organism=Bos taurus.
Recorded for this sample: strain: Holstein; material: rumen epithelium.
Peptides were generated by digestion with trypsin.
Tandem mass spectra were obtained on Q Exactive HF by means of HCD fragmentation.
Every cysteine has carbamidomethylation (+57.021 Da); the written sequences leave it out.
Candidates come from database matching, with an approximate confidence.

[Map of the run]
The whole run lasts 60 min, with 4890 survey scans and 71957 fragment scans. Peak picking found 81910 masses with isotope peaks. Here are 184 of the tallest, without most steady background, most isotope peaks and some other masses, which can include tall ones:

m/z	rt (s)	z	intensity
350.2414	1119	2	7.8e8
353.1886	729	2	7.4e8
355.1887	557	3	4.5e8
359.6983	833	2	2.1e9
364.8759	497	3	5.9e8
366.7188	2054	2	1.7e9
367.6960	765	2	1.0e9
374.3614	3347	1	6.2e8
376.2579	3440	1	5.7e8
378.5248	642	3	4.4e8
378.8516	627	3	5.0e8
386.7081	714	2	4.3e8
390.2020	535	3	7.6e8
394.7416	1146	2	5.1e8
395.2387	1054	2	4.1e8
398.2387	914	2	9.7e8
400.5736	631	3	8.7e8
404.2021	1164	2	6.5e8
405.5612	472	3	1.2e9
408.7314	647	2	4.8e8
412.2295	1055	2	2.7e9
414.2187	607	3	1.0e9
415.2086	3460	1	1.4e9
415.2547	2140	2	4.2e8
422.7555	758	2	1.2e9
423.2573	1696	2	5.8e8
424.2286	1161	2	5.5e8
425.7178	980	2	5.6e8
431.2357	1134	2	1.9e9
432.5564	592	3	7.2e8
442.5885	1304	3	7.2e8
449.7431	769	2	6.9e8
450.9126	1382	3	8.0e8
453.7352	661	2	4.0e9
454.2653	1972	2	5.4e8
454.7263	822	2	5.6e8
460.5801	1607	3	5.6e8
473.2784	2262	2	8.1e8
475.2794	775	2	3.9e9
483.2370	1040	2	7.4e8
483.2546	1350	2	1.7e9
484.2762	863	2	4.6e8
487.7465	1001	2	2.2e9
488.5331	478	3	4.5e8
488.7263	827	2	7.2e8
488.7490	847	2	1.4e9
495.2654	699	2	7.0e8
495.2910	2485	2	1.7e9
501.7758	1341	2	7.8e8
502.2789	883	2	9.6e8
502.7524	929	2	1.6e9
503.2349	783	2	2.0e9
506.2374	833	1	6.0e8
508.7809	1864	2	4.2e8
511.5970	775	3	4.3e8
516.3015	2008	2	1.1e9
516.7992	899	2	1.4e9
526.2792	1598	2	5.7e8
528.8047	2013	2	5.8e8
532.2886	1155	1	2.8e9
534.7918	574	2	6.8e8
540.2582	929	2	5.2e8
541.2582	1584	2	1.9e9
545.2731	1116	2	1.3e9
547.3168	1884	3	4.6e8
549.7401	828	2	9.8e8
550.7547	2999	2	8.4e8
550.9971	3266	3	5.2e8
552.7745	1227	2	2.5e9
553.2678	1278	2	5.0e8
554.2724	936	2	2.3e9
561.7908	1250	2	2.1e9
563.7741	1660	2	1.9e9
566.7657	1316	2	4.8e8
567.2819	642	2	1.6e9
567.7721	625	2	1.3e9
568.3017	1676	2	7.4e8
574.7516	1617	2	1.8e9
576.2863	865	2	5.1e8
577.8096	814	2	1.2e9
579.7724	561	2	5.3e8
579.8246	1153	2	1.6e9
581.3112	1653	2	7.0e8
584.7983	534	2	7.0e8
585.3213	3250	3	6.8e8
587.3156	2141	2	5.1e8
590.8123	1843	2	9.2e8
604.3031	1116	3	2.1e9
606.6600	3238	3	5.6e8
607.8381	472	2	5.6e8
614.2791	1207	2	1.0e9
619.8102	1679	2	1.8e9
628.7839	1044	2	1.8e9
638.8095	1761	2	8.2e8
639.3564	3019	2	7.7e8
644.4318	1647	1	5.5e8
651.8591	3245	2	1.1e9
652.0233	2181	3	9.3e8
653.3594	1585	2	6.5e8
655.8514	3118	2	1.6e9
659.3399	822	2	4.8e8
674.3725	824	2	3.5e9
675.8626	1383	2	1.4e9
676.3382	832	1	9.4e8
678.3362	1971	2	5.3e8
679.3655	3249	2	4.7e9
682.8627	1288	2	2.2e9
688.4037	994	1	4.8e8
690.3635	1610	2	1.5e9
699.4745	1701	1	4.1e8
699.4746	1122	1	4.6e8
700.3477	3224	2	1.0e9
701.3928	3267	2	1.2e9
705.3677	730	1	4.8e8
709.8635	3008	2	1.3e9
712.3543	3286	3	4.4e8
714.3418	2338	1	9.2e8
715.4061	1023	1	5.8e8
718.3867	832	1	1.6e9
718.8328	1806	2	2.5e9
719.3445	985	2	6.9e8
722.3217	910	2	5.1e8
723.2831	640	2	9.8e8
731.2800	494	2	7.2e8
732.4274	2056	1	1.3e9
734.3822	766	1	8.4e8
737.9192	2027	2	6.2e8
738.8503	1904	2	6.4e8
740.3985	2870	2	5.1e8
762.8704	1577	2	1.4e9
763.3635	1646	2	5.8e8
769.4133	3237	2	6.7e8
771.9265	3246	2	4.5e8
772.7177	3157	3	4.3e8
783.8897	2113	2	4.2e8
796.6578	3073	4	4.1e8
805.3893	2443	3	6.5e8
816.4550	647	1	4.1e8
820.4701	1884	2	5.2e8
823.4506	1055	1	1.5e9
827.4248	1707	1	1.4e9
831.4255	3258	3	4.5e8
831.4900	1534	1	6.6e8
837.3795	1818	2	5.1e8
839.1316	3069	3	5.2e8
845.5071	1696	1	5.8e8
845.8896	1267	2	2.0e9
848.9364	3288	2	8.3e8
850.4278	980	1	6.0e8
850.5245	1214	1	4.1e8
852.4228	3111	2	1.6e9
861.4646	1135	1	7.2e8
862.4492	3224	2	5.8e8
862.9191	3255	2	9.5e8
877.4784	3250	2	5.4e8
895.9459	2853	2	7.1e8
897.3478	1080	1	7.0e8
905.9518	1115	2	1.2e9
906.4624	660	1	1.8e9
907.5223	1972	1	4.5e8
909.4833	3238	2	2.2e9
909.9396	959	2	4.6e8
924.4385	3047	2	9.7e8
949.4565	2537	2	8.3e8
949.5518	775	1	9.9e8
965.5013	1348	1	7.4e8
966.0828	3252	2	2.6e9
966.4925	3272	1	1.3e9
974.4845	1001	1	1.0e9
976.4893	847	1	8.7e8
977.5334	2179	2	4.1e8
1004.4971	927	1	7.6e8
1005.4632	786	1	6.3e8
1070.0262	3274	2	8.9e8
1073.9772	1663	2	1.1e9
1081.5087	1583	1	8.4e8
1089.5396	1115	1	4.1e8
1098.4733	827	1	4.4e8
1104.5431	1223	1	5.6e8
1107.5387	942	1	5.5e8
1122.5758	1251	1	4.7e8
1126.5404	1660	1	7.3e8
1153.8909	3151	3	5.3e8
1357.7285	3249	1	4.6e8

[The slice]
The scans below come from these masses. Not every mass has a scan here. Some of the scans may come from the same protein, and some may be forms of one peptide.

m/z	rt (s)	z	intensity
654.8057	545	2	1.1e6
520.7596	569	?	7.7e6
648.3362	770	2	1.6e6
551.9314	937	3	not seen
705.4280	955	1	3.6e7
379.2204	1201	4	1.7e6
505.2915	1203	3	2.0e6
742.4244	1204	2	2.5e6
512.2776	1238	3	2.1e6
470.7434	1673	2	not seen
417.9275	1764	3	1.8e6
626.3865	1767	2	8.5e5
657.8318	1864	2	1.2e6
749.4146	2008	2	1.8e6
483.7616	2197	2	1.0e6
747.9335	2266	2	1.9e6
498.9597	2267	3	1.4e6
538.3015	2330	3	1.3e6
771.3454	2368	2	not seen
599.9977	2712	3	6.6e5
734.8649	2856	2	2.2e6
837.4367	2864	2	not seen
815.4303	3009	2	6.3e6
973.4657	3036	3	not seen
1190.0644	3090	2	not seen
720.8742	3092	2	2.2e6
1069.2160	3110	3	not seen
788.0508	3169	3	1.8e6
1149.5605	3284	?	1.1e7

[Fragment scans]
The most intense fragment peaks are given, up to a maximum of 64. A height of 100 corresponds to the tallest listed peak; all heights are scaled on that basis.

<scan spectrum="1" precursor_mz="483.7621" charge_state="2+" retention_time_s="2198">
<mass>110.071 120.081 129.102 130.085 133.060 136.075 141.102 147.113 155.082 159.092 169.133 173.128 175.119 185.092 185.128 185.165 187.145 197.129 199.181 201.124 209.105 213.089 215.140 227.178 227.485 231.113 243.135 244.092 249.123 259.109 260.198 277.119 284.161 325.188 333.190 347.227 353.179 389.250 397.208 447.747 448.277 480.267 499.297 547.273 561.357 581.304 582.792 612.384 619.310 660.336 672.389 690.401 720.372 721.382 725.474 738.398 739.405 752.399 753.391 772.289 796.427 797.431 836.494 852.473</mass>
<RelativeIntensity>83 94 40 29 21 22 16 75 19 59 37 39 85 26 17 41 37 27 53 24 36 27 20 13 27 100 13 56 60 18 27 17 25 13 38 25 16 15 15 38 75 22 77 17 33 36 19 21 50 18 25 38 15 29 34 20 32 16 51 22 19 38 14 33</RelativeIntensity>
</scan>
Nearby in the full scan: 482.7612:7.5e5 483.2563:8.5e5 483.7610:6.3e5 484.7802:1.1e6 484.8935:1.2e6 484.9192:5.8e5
Top candidate: EFEITSLK
Probability correct: 99%
Fragment annotation:
- 120.081: immonium F
- 147.113: y(1)
- 448.277: y(4)
- 249.123: a(2)
- 129.102: y(1)-H2O
- 690.401: y(6)
- 561.357: y(5)
- 130.085: y(1)-NH3
- 260.198: y(2)
- 347.227: y(3)
- 672.389: y(6)-H2O
- 259.109: b(2)-H2O
- 277.119: b(2)

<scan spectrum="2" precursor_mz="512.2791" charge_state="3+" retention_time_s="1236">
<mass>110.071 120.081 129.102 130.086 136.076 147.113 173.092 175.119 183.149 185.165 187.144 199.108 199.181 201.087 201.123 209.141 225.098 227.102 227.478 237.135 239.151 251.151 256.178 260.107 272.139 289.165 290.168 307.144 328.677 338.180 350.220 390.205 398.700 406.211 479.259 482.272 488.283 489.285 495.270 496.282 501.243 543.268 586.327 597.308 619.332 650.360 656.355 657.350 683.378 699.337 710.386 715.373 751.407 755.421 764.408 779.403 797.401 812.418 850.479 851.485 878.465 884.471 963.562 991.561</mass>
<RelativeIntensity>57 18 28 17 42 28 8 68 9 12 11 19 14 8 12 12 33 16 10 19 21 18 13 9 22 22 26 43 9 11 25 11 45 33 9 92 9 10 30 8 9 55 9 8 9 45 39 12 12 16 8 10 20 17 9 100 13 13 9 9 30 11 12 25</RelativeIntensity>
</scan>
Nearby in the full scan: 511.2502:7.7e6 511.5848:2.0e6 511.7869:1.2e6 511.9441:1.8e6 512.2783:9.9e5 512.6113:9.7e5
Top candidate: VRPEPAEVLHVCK as its M+1 isotope
Probability correct: 99%
Fragment annotation:
- 779.403: b(7)
- 482.272: b(4)
- 110.071: immonium H
- 543.268: y(4)
- 650.360: b(6)
- 307.144: y(2)
- 656.355: y(5)
- 406.211: y(3)
- 878.465: b(8)
- 129.102: y(1)-H2O
- 147.113: y(1)
- 290.168: b(5)^2+
- 991.561: b(9)
- 350.220: internal VLH
- 272.139: y(4)^2+
- 239.151: b(2)-NH3
- 751.407: a(7)
- 199.108: internal PE-CO
- 237.135: internal HV
- 120.081: b(2)-NH3^2+
- 251.151: internal LH
- 755.421: y(6)
- 130.086: y(1)-NH3
- 227.102: internal PE
- 256.178: b(2)
- 209.141: internal HV-CO
- 963.562: a(9)
- 884.471: y(7)
- 390.205: b(7)^2+
- 260.107: internal VC
- 328.677: y(5)^2+
- 479.259: internal EVLH
- 851.485: a(8) M+1
- 850.479: a(8)
- 496.282: b(9)^2+
- 173.092: internal AE-CO
- 201.087: internal AE

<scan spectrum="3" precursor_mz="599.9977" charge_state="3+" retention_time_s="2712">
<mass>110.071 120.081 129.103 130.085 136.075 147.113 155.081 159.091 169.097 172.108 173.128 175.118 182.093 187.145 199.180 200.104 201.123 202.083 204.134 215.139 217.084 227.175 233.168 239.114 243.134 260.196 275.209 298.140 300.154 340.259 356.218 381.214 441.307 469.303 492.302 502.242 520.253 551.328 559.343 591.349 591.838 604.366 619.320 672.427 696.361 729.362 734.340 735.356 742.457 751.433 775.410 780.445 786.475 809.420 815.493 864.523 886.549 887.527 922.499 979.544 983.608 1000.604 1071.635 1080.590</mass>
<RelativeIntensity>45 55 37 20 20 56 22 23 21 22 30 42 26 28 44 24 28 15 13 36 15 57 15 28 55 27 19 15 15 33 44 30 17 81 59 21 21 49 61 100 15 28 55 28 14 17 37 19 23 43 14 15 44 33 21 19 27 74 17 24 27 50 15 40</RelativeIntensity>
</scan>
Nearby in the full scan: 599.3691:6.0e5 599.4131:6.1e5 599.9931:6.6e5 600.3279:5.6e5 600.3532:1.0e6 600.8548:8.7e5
Top candidate: HTPPSVVTDLFTDIKK
Probability correct: 99%
Fragment annotation:
- 147.113: y(1)
- 619.320: b(6)
- 120.081: immonium F
- 110.071: immonium H
- 751.433: y(6)
- 1080.590: y(9)
- 129.103: y(1)-H2O
- 381.214: internal PPSV
- 239.114: b(2)
- 604.366: y(5)
- 979.544: y(8)
- 502.242: b(5)-H2O
- 520.253: b(5)
- 130.085: y(1)-NH3
- 275.209: y(2)
- 864.523: y(7)
- 780.445: y(14)^2+
Likely also present: QALTNIGEILK [z=2] - b(2) 200.104, y(2) 260.196, y(5) 559.343, y(6) 672.427, y(7) 786.475, y(9) 1000.604, y(10) 1071.635

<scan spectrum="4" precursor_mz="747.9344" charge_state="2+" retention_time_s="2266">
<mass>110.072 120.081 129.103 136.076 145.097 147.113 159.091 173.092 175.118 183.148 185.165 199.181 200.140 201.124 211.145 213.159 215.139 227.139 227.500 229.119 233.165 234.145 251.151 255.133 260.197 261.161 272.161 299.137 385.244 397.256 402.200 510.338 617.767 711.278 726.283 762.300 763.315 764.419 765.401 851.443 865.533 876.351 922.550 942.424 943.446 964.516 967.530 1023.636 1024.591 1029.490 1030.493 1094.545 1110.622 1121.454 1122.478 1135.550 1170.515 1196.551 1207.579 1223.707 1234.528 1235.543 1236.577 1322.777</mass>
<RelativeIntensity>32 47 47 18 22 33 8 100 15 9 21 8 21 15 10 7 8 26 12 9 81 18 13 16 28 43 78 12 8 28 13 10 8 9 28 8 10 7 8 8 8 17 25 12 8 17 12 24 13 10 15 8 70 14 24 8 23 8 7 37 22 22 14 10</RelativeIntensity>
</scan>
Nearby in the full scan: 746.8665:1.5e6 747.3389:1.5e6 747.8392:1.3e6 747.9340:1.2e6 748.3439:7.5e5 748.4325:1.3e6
Top candidate: TAVLSTGNQLLHLK
Probability correct: 99%
Fragment annotation:
- 173.092: b(2)
- 272.161: b(3)
- 1110.622: y(10)
- 129.103: y(1)-H2O
- 1223.707: y(11)
- 147.113: y(1)
- 110.072: immonium H
- 397.256: y(3)
- 260.197: y(2)
- 922.550: y(8)
- 145.097: a(2)
- 967.530: b(10)-H2O
- 510.338: y(4)
- 1322.777: y(12)
- 865.533: y(7)
- 385.244: b(4)

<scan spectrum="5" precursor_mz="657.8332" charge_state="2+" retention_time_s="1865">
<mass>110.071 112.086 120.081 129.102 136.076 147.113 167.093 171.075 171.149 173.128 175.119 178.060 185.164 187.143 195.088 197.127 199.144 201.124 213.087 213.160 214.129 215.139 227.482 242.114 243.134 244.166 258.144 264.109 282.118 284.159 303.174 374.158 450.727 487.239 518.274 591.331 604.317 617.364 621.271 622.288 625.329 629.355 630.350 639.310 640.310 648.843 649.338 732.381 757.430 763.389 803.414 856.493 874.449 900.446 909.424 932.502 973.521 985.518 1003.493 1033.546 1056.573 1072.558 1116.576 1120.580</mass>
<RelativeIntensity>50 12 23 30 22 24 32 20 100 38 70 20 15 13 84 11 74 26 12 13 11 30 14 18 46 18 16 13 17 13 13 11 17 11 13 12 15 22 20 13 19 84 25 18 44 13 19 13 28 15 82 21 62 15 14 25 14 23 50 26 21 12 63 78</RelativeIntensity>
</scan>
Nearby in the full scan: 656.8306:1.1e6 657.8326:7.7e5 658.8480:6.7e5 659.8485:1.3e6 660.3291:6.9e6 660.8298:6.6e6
Top candidate: GHSTSIDSLLER
Probability correct: 99%
Fragment annotation:
- 195.088: b(2)
- 1120.580: y(10)
- 175.119: y(1)
- 110.071: immonium H
- 167.093: a(2)
- 1033.546: y(9)
- 932.502: y(8)
- 617.364: y(5)
- 282.118: b(3)
- 264.109: b(3)-H2O
- 732.381: y(6)
- 112.086: immonium R-NH3

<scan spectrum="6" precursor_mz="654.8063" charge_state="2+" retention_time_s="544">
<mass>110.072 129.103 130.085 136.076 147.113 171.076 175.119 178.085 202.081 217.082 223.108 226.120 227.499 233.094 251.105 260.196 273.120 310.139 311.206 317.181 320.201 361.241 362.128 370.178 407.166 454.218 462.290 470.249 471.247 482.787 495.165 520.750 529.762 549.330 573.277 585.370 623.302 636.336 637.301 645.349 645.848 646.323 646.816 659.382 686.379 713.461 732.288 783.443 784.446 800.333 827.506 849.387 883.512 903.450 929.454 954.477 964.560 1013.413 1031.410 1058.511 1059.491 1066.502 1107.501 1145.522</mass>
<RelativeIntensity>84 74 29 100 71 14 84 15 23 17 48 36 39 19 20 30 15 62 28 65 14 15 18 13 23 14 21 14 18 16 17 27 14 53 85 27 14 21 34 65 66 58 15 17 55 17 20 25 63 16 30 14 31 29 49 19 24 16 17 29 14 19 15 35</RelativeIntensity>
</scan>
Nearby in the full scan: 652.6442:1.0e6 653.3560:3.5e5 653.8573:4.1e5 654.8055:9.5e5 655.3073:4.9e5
Top candidate: YSEDQHSTTLK
Probability correct: 99%
Fragment annotation:
- 136.076: immonium Y
- 573.277: y(10)^2+
- 110.072: immonium H
- 129.103: y(1)-H2O
- 147.113: y(1)
- 686.379: y(6)
- 549.330: y(5)
- 929.454: y(8)
- 223.108: a(2)
- 1145.522: y(10)
- 260.196: y(2)
- 130.085: y(1)-NH3
- 1058.511: y(9)
- 520.750: y(9)-H2O^2+
- 462.290: y(4)
- 251.105: b(2)
- 233.094: b(2)-H2O
- 362.128: b(3)-H2O
- 217.082: internal SE
- 495.165: b(4)
- 1031.410: b(9)-H2O
- 361.241: y(3)
- 529.762: y(9)^2+

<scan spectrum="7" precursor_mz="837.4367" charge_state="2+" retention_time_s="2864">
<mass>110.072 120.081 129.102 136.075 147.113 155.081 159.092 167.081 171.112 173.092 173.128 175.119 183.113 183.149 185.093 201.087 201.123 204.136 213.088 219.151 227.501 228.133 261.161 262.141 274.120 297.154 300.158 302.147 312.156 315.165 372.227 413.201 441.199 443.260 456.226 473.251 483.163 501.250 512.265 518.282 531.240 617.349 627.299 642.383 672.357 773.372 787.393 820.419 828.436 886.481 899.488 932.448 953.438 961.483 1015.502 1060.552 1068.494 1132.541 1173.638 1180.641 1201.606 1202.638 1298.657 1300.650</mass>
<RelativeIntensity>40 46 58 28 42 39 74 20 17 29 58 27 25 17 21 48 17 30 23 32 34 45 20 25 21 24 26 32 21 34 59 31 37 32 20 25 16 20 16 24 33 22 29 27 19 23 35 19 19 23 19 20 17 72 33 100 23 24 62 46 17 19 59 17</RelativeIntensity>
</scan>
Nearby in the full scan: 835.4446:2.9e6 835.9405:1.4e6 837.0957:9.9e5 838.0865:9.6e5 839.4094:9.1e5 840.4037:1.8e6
Top candidate: LNSWIVSQEVELEK
Probability correct: 99%
Fragment annotation:
- 1060.552: y(9)
- 159.092: immonium W
- 961.483: y(8)
- 1173.638: y(10)
- 129.102: y(1)-H2O
- 228.133: b(2)
- 147.113: y(1)
- 315.165: b(3)
- 473.251: a(4)
- 297.154: b(3)-H2O
- 518.282: y(4)
- 617.349: y(5)
- 501.250: b(4)
- 828.436: precursor-H2O^2+

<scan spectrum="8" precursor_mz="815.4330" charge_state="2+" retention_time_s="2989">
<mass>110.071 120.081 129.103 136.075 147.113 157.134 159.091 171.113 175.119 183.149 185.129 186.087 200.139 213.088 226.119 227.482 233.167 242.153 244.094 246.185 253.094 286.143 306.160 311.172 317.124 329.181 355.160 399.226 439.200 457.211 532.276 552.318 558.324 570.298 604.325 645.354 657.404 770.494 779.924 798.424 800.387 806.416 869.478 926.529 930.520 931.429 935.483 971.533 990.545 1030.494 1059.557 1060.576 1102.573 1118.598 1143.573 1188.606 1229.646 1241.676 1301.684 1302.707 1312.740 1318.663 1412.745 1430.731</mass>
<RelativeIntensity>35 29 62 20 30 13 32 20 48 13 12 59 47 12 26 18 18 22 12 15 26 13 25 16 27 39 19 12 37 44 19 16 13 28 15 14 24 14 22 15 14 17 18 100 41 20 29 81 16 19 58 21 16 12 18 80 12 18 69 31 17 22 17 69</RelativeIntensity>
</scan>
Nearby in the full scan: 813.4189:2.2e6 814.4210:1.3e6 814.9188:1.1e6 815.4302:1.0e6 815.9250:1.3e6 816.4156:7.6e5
Top candidate: AKELEECLQQLLR
Probability correct: 99%
Fragment annotation:
- 1188.606: y(9)
- 1430.731: y(11)
- 1301.684: y(10)
- 1059.557: y(8)
- 175.119: y(1)
- 200.139: b(2)
- 930.520: y(7)
- 329.181: b(3)
- 657.404: y(5)
- 779.924: y(12)^2+
- 311.172: b(3)-H2O
- 770.494: y(6)

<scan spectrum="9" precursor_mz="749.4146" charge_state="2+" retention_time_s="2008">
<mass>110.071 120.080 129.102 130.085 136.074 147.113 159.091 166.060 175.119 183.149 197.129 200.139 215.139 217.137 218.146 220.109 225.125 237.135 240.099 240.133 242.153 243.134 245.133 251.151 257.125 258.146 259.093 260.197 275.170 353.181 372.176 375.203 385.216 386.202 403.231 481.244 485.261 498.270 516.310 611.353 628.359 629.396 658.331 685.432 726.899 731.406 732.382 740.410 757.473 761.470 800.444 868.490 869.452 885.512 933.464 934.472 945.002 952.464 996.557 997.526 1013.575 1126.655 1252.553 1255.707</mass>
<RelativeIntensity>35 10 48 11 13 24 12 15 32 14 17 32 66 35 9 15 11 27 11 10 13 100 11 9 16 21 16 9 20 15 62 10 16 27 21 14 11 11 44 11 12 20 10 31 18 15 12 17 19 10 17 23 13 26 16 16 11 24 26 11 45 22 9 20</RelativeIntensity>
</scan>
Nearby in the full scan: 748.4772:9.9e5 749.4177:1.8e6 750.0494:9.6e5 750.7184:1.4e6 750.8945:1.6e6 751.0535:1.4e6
Top candidate: LEEIQQQILQQK
Probability correct: 99%
Fragment annotation:
- 243.134: b(2)
- 215.139: a(2)
- 372.176: b(3)
- 129.102: y(1)-H2O
- 1013.575: y(8)
- 516.310: y(4)
- 386.202: y(3)-NH3
- 885.512: y(7)
- 996.557: y(8)-NH3
- 147.113: y(1)
- 868.490: y(7)-NH3
- 1126.655: y(9)
- 403.231: y(3)
- 258.146: y(2)-NH3
- 1255.707: y(10)
- 629.396: y(5)
- 275.170: y(2)
- 740.410: precursor-H2O^2+
- 259.093: internal EE
- 257.125: internal QQ
- 869.452: b(7)
- 628.359: y(10)^2+
- 225.125: b(2)-H2O
- 130.085: y(1)-NH3
- 485.261: b(4)
- 498.270: internal IQQQ

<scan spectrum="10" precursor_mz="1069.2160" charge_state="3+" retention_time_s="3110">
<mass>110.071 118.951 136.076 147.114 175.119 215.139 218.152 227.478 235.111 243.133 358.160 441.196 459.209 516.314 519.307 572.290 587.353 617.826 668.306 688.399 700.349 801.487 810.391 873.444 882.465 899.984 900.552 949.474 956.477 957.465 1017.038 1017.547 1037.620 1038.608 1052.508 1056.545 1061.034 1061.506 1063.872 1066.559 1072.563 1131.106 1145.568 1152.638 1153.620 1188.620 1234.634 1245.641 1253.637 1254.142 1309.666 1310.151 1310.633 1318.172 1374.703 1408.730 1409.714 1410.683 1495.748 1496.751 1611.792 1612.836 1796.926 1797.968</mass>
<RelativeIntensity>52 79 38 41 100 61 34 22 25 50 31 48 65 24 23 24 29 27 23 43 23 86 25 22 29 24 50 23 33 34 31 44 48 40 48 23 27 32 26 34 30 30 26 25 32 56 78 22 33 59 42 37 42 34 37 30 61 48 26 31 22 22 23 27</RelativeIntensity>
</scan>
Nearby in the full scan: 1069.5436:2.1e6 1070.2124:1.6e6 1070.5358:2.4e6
Top candidate: IEDTLQMDVQHVSSQESLQHVLTAGLQAK
Probability correct: 99%
Fragment annotation:
- 801.487: y(8)
- 459.209: b(4)
- 215.139: a(2)
- 1254.142: y(23)^2+ M+1
- 110.071: immonium H
- 900.552: y(9)
- 243.133: b(2)
- 441.196: b(4)-H2O
- 1037.620: y(10)
- 1017.547: y(19)^2+ M+1
- 688.399: y(7)
- 147.114: y(1)
- 1310.151: b(23)^2+
- 218.152: y(2)
- 1253.637: y(23)^2+
- 358.160: b(3)
- 1017.038: y(19)^2+
- 1072.563: y(20)-NH3^2+
- 587.353: y(6)
- 572.290: b(5)
- 516.314: y(5)
- 1796.926: y(17)
- 700.349: b(6)
- 519.307: y(10)^2+

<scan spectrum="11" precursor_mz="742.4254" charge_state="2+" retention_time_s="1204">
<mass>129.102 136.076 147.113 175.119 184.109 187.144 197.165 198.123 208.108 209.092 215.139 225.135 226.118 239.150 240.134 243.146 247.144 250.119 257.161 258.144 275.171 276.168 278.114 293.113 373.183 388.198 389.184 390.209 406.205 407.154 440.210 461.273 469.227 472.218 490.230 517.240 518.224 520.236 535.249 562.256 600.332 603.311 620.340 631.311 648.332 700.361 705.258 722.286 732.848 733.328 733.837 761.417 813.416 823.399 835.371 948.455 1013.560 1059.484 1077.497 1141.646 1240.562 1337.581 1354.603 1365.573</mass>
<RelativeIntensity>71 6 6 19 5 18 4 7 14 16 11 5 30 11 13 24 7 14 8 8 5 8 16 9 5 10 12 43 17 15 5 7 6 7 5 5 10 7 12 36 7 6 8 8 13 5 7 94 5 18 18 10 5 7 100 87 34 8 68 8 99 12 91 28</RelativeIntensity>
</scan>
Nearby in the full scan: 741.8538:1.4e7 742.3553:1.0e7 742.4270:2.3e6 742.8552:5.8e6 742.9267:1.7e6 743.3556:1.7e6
Top candidate: TLQKPENVISVQK
Probability correct: 90%
Fragment annotation:
- 129.102: y(1)-H2O
- 1013.560: y(9)
- 187.144: a(2)
- 215.139: b(2)
- 257.161: y(2)-H2O
- 258.144: y(2)-NH3
- 461.273: y(4)
- 147.113: y(1)
- 275.171: y(2)
Likely also present: KNYELLCGDNTR [z=2] - y(1) 175.119, b(2) 243.146, y(2) 276.168, y(3) 390.209, b(4) 535.249, y(5) 562.256, b(5) 648.332, y(6) 722.286, b(6) 761.417, y(7) 835.371, y(8) 948.455, y(9) 1077.497, y(10) 1240.562, y(11) 1354.603

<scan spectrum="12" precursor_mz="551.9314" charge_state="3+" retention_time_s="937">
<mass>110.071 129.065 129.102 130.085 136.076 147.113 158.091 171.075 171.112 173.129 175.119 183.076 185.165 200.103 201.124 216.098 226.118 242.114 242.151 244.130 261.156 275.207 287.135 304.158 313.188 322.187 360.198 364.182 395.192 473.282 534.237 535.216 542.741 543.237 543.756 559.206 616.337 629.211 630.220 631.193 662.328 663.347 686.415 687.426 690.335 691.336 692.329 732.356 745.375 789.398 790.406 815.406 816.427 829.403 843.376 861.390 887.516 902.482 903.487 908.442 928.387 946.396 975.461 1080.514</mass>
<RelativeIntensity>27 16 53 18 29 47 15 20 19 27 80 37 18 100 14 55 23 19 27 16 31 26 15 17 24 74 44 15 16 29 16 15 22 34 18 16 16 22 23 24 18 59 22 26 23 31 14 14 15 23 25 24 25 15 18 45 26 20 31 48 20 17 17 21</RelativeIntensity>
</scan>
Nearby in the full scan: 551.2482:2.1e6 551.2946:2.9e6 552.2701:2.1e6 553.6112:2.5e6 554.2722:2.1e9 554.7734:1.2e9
Top candidate: LDKDLDEYEEEKK
Probability correct: 90%
Fragment annotation:
- 129.102: y(1)-H2O
- 147.113: y(1)
- 136.076: immonium Y
- 275.207: y(2)
- 662.328: y(5)
- 130.085: y(1)-NH3
- 829.403: b(7)
- 201.124: a(2)

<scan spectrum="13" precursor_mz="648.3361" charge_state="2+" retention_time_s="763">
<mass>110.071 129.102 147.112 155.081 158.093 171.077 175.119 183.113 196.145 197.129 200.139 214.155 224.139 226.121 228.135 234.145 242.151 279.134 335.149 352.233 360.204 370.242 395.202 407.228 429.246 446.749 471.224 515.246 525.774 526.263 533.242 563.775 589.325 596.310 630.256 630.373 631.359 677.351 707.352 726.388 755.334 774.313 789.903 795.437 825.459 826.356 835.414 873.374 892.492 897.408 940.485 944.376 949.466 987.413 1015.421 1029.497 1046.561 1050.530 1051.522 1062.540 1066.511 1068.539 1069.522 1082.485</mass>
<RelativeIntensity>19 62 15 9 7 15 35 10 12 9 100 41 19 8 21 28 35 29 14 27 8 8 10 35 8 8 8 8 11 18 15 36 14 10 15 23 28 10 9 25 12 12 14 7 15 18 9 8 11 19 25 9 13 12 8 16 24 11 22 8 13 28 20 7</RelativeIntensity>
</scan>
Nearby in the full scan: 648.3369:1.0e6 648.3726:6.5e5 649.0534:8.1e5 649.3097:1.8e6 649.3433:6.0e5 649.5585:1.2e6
Top candidate: NIQDVHNQISK
Probability correct: 99%
Fragment annotation:
- 200.139: a(2)
- 129.102: y(1)-H2O
- 1068.539: y(9)
- 234.145: y(2)
- 940.485: y(8)
- 726.388: y(6)
- 1051.522: y(9)-NH3
- 228.135: b(2)
- 110.071: immonium H
- 526.263: y(9)-NH3^2+
- 825.459: y(7)
- 147.112: y(1)
- 589.325: y(5)
- 949.466: b(8)
- 525.774: y(9)-H2O^2+
- 1050.530: y(9)-H2O
- 707.352: b(6)
- 471.224: b(4)
- 1062.540: b(9)

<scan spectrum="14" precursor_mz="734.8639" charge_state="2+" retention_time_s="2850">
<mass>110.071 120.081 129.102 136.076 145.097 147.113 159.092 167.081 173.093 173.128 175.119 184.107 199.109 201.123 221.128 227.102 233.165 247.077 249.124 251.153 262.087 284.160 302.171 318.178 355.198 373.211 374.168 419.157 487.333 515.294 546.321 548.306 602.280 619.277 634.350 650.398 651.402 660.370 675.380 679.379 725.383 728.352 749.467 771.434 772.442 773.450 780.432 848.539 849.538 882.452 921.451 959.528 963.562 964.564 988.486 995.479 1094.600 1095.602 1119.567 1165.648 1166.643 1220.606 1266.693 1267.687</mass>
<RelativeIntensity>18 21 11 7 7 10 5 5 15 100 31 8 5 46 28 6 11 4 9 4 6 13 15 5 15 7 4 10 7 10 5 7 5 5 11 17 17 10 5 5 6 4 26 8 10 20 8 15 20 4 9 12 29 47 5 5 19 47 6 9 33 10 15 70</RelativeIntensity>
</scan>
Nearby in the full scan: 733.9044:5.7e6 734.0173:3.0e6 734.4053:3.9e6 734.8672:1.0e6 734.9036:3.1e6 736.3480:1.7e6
Top candidate: TFTCWINSQLAK
Probability correct: 99%
Fragment annotation:
- 201.123: y(2)-NH3
- 221.128: a(2)
- 120.081: immonium F
- 773.450: y(7)
- 959.528: y(8)
- 129.102: y(1)-H2O
- 1220.606: y(10)
- 660.370: y(6)
- 147.113: y(1)
- 249.124: b(2)
- 1119.567: y(9)
- 546.321: y(5)
- 159.092: immonium W

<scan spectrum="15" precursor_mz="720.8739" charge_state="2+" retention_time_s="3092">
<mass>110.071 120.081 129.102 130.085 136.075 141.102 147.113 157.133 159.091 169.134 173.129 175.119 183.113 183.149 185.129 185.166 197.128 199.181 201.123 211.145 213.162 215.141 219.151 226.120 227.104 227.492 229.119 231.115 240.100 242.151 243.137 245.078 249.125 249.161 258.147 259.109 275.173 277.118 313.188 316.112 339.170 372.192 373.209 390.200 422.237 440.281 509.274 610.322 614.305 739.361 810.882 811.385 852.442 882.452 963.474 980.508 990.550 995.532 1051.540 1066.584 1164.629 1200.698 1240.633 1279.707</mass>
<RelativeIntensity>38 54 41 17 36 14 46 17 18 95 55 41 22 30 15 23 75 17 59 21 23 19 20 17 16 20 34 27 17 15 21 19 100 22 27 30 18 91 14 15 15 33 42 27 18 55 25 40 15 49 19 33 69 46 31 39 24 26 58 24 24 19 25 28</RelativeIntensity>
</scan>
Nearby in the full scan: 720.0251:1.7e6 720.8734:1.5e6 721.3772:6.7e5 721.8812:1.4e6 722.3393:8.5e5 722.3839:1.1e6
Top candidate: EFLAQLETSFQK
Probability correct: 99%
Fragment annotation:
- 249.125: a(2)
- 277.118: b(2)
- 852.442: y(7)
- 1051.540: y(9)
- 120.081: immonium F
- 739.361: y(6)
- 147.113: y(1)
- 129.102: y(1)-H2O
- 610.322: y(5)
- 980.508: y(8)
- 372.192: b(3)-H2O
- 963.474: y(8)-NH3
- 259.109: b(2)-H2O
- 390.200: b(3)
- 258.147: y(2)-NH3
- 509.274: y(4)
- 1164.629: y(10)
- 422.237: y(3)
- 275.173: y(2)
- 130.085: y(1)-NH3
- 313.188: internal LAQ

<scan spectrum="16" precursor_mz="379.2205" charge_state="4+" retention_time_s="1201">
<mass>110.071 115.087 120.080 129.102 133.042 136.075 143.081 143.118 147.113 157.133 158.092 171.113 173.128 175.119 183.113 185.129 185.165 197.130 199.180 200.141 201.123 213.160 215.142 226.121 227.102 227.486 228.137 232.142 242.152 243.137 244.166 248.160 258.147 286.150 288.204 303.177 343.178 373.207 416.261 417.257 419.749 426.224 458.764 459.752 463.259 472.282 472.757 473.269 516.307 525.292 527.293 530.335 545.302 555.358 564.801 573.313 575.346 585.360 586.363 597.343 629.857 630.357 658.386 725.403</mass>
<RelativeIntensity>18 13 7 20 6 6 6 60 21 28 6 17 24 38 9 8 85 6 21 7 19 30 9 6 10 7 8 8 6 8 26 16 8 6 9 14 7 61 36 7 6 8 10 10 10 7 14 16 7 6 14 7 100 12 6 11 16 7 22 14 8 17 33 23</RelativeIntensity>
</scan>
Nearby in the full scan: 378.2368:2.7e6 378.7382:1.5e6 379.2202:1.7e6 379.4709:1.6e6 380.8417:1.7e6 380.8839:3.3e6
Top candidate: AAILNLHQHLQQK
Probability correct: 90%
Fragment annotation:
- 147.113: y(1)
- 129.102: y(1)-H2O
- 110.071: immonium H
- 115.087: a(2)
- 573.313: y(9)^2+
- 459.752: y(7)^2+
- 629.857: y(10)^2+
- 258.147: y(2)-NH3
- 516.307: y(4)
- 564.801: y(9)-NH3^2+
- 143.081: b(2)

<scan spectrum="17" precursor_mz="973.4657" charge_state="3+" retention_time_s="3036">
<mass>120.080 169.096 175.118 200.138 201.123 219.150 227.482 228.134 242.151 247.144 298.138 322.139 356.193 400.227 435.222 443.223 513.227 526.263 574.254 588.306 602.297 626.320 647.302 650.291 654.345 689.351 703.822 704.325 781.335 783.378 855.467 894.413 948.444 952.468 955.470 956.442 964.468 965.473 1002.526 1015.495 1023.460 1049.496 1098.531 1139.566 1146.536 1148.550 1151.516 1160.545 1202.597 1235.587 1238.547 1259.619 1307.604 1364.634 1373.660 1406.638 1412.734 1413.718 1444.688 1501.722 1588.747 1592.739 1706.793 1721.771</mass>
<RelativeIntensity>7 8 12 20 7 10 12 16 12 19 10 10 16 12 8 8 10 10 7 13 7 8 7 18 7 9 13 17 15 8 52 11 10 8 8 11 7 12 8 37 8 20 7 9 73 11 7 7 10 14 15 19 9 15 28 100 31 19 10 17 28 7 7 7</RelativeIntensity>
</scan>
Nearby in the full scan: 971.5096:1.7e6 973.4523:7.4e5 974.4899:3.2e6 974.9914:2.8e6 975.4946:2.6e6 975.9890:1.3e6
Top candidate: NIQSTPESLGAVESVPASQEIMSMQER
Probability correct: 99%
Fragment annotation:
- 1406.638: y(12)
- 200.138: a(2)
- 650.291: y(5)
- 704.325: y(12)^2+ M+1
- 356.193: b(3)
- 228.134: b(2)
- 781.335: y(6)
- 1238.547: y(10)
- 703.822: y(12)^2+
- 175.118: y(1)
- 242.151: internal LGA
- 894.413: y(7)
- 513.227: internal PASQE
- 526.263: b(5)-H2O
- 443.223: b(4)
- 952.468: b(9)-H2O
- 1023.460: y(8)
- 1721.771: y(15)
- 1592.739: y(14)
- 1098.531: b(11)
- 1151.516: y(9)

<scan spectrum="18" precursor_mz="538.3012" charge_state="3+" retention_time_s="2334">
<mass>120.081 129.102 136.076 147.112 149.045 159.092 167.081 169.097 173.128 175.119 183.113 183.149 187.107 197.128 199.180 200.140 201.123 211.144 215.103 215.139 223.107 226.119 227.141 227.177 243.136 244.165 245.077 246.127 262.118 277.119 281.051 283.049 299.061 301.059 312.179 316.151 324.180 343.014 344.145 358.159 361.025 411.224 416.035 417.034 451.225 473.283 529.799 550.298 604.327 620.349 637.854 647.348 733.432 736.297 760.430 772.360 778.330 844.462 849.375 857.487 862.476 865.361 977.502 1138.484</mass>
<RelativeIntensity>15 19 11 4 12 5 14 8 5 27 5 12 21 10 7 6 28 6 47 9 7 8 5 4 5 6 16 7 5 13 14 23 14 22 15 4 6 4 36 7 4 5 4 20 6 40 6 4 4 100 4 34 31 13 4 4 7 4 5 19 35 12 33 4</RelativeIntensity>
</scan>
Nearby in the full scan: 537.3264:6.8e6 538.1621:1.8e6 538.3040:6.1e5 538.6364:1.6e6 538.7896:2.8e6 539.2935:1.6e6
Top candidate: LPQTGMKPLPVFER
Probability correct: 99%
Fragment annotation:
- 647.348: y(5)
- 175.119: y(1)
- 857.487: y(7)
- 120.081: immonium F
- 183.149: a(2)
- 226.119: y(3)^2+
- 211.144: b(2)
- 451.225: y(3)
- 324.180: y(5)^2+
- 760.430: y(6)
- 550.298: y(4)
- 637.854: y(11)^2+
Likely also present: VDEIFGQLR [z=2] - b(2) 215.103, b(3) 344.145, y(4) 473.283, y(5) 620.349, y(6) 733.432, y(7) 862.476, y(8) 977.502

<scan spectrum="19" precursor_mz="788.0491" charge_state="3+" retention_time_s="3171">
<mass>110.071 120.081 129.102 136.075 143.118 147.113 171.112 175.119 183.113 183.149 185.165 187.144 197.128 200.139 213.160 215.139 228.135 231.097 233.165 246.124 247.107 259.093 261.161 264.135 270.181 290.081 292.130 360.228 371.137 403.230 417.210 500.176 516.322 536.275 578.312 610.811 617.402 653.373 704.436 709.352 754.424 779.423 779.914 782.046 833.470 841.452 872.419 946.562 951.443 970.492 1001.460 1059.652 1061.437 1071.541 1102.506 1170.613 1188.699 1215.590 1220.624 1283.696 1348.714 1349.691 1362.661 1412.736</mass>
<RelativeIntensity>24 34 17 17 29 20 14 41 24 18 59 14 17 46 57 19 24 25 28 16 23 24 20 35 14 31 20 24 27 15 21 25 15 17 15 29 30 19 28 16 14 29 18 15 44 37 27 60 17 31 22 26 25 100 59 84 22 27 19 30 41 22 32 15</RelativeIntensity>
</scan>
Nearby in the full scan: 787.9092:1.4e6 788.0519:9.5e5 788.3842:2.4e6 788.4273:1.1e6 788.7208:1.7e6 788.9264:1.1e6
Top candidate: QYGITEEEEIVTESTHLIDR
Probability correct: 99%
Fragment annotation:
- 1071.541: y(9)
- 1170.613: y(10)
- 175.119: y(1)
- 841.452: y(7)
- 264.135: a(2)
- 970.492: y(8)
- 1283.696: y(11)
- 1061.437: b(9)-H2O
- 110.071: immonium H
- 292.130: b(2)
- 653.373: y(5)
- 136.075: immonium Y
- 536.275: y(9)^2+
- 403.230: y(3)
- 782.046: precursor-H2O^3+
- 1412.736: y(12)
- 754.424: y(6)

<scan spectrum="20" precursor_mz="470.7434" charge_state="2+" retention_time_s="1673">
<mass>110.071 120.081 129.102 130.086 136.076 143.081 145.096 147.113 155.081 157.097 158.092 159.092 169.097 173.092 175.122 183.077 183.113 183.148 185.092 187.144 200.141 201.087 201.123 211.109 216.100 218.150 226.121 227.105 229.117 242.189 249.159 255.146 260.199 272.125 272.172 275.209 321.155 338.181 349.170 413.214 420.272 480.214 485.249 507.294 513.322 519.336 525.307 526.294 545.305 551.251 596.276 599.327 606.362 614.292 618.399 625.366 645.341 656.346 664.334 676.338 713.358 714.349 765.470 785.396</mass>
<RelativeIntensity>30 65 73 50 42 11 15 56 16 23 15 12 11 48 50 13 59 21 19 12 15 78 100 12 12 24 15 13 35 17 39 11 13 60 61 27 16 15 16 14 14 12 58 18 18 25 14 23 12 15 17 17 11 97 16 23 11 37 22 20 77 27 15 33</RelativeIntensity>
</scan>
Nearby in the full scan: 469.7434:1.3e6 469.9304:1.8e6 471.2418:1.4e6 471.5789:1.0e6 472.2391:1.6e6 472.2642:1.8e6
Top candidate: LYLAMSDK
Probability correct: 90%
Fragment annotation:
- 129.102: y(1)-H2O
- 147.113: y(1)
- 130.086: y(1)-NH3
- 136.076: immonium Y
- 249.159: a(2)
- 664.334: y(6)
- 349.170: y(3)
- 551.251: y(5)
- 480.214: y(4)

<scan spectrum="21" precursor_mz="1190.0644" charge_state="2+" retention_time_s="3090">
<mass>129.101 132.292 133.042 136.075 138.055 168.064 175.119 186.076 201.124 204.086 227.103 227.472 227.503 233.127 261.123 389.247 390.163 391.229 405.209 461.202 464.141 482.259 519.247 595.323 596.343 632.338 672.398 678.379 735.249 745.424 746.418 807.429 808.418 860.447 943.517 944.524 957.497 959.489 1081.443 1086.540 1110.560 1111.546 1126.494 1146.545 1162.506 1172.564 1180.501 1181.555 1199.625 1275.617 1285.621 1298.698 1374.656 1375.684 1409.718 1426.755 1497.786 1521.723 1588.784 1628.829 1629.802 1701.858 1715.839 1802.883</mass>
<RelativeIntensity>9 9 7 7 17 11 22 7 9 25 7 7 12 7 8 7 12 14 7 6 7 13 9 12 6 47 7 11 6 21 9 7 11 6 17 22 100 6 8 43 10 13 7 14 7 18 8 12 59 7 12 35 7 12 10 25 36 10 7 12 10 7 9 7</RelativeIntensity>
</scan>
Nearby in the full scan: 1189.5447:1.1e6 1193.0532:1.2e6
Top candidate: ISTCDSSMAQVLEPDLLNTER
Probability correct: 99%
Fragment annotation:
- 957.497: y(8)
- 1199.625: y(10)
- 632.338: y(5)
- 1086.540: y(9)
- 1497.786: y(13)
- 1298.698: y(11)
- 1426.755: y(12)
- 175.119: y(1)
- 745.424: y(6)
- 1181.555: precursor-NH3^2+
- 1628.829: y(14)
- 1409.718: y(12)-NH3
- 1715.839: y(15)
- 519.247: y(4)
- 201.124: b(2)
- 1081.443: b(10)
- 1180.501: b(11)
- 133.042: immonium C(cam)
- 1802.883: y(16)
- 405.209: y(3)
- 464.141: internal STCD
- 227.103: internal EP
- 860.447: y(7)

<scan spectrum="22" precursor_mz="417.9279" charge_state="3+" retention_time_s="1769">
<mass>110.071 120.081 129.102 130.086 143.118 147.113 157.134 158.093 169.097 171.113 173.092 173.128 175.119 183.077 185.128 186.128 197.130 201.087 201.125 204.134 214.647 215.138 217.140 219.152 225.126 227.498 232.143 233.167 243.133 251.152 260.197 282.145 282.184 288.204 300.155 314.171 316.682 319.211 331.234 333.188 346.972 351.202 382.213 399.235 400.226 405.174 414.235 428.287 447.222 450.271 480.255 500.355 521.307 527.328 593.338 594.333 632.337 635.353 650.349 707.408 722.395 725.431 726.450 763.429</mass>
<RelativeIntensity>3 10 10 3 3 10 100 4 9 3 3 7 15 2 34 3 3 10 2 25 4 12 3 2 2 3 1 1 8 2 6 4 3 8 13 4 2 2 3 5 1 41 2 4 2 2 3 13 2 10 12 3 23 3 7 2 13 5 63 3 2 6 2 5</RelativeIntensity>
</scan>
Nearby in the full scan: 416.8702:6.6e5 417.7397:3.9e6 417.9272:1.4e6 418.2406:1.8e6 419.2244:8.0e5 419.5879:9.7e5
Top candidate: IGLKDPTVPAIK
Probability correct: 90%
Fragment annotation:
- 428.287: y(4)
- 129.102: y(1)-H2O
- 147.113: y(1)
- 260.197: y(2)
- 214.647: y(4)^2+
- 707.408: b(7)-H2O
- 331.234: y(3)
- 171.113: b(2)
- 130.086: y(1)-NH3
- 143.118: a(2)

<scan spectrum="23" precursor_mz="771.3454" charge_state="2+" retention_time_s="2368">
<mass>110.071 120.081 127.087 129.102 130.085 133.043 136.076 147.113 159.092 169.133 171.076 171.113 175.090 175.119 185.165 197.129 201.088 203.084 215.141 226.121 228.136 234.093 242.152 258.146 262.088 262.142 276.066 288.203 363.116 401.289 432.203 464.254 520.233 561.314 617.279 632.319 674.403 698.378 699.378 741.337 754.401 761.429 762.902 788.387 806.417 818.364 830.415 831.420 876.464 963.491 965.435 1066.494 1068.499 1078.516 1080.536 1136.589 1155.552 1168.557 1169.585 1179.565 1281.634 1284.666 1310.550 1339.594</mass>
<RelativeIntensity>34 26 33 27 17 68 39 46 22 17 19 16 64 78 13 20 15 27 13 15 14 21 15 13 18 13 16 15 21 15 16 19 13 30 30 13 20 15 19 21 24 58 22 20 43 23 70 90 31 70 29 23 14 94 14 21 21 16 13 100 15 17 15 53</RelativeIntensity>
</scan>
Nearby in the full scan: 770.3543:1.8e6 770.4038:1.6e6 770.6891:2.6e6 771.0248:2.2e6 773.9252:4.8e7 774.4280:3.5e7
Top candidate: AMCTDSDSLCLLR
Probability correct: 99%
Fragment annotation:
- 1179.565: y(10)
- 1078.516: y(9)
- 175.119: y(1)
- 963.491: y(8)
- 133.043: immonium C(cam)
- 175.090: a(2)
- 761.429: y(6)
- 1339.594: y(11)
- 876.464: y(7)
- 561.314: y(4)
- 203.084: b(2)
- 363.116: b(3)
- 674.403: y(5)
- 288.203: y(2)
- 401.289: y(3)

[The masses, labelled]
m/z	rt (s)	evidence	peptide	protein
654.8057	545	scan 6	YSEDQHSTTLK	SYNE2
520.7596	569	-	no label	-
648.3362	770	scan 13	NIQDVHNQISK	SYNE2
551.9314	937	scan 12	LDKDLDEYEEEKK	SYNE2
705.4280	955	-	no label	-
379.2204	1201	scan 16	AAILNLHQHLQQK	SYNE2
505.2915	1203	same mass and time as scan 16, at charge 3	AAILNLHQHLQQK	SYNE2
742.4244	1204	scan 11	TLQKPENVISVQK	SYNE2
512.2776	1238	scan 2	VRPEPAEVLHVCK as its M+1 isotope	SYNE2
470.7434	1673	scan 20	LYLAMSDK	SYNE2
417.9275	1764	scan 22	IGLKDPTVPAIK	SYNE2
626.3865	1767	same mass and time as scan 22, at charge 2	IGLKDPTVPAIK	SYNE2
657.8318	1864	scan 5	GHSTSIDSLLER	SYNE2
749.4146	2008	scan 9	LEEIQQQILQQK	SYNE2
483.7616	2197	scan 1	EFEITSLK	SYNE2
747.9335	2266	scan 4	TAVLSTGNQLLHLK	SYNE2
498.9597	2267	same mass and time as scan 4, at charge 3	TAVLSTGNQLLHLK	SYNE2
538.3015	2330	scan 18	LPQTGMKPLPVFER	SYNE2
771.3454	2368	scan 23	AMCTDSDSLCLLR	SYNE2
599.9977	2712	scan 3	HTPPSVVTDLFTDIKK	SYNE2
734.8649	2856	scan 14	TFTCWINSQLAK	SYNE2
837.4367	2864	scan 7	LNSWIVSQEVELEK	SYNE2
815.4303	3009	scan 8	AKELEECLQQLLR	SYNE2
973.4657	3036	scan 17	NIQSTPESLGAVESVPASQEIMSMQER	SYNE2
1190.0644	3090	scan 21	ISTCDSSMAQVLEPDLLNTER	SYNE2
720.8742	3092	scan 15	EFLAQLETSFQK	SYNE2
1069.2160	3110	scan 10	IEDTLQMDVQHVSSQESLQHVLTAGLQAK	SYNE2
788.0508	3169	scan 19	QYGITEEEEIVTESTHLIDR	SYNE2
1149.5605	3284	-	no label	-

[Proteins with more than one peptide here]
- Scans 1, 2, 3, 4, 5, 6, 7, 8, 9, 10, 11, 12, 13, 14, 15, 16, 17, 18, 19, 20, 21, 22 and 23: 23 peptides of Nesprin-2 (SYNE2, F1MF78). These scans cover residues 36-63, 530-541, 791-819, 1114-1125, 1179-1186, 1448-1470, 1479-1491, 1789-1800, 1919-1932, 1941-1953, 2008-2027, 3436-3448, 3544-3570, 3963-3976, 4069-4081, 4177-4197, 4237-4249, 4344-4354, 4583-4590, 5011-5024 and 5200-5212 of its 6920 residues.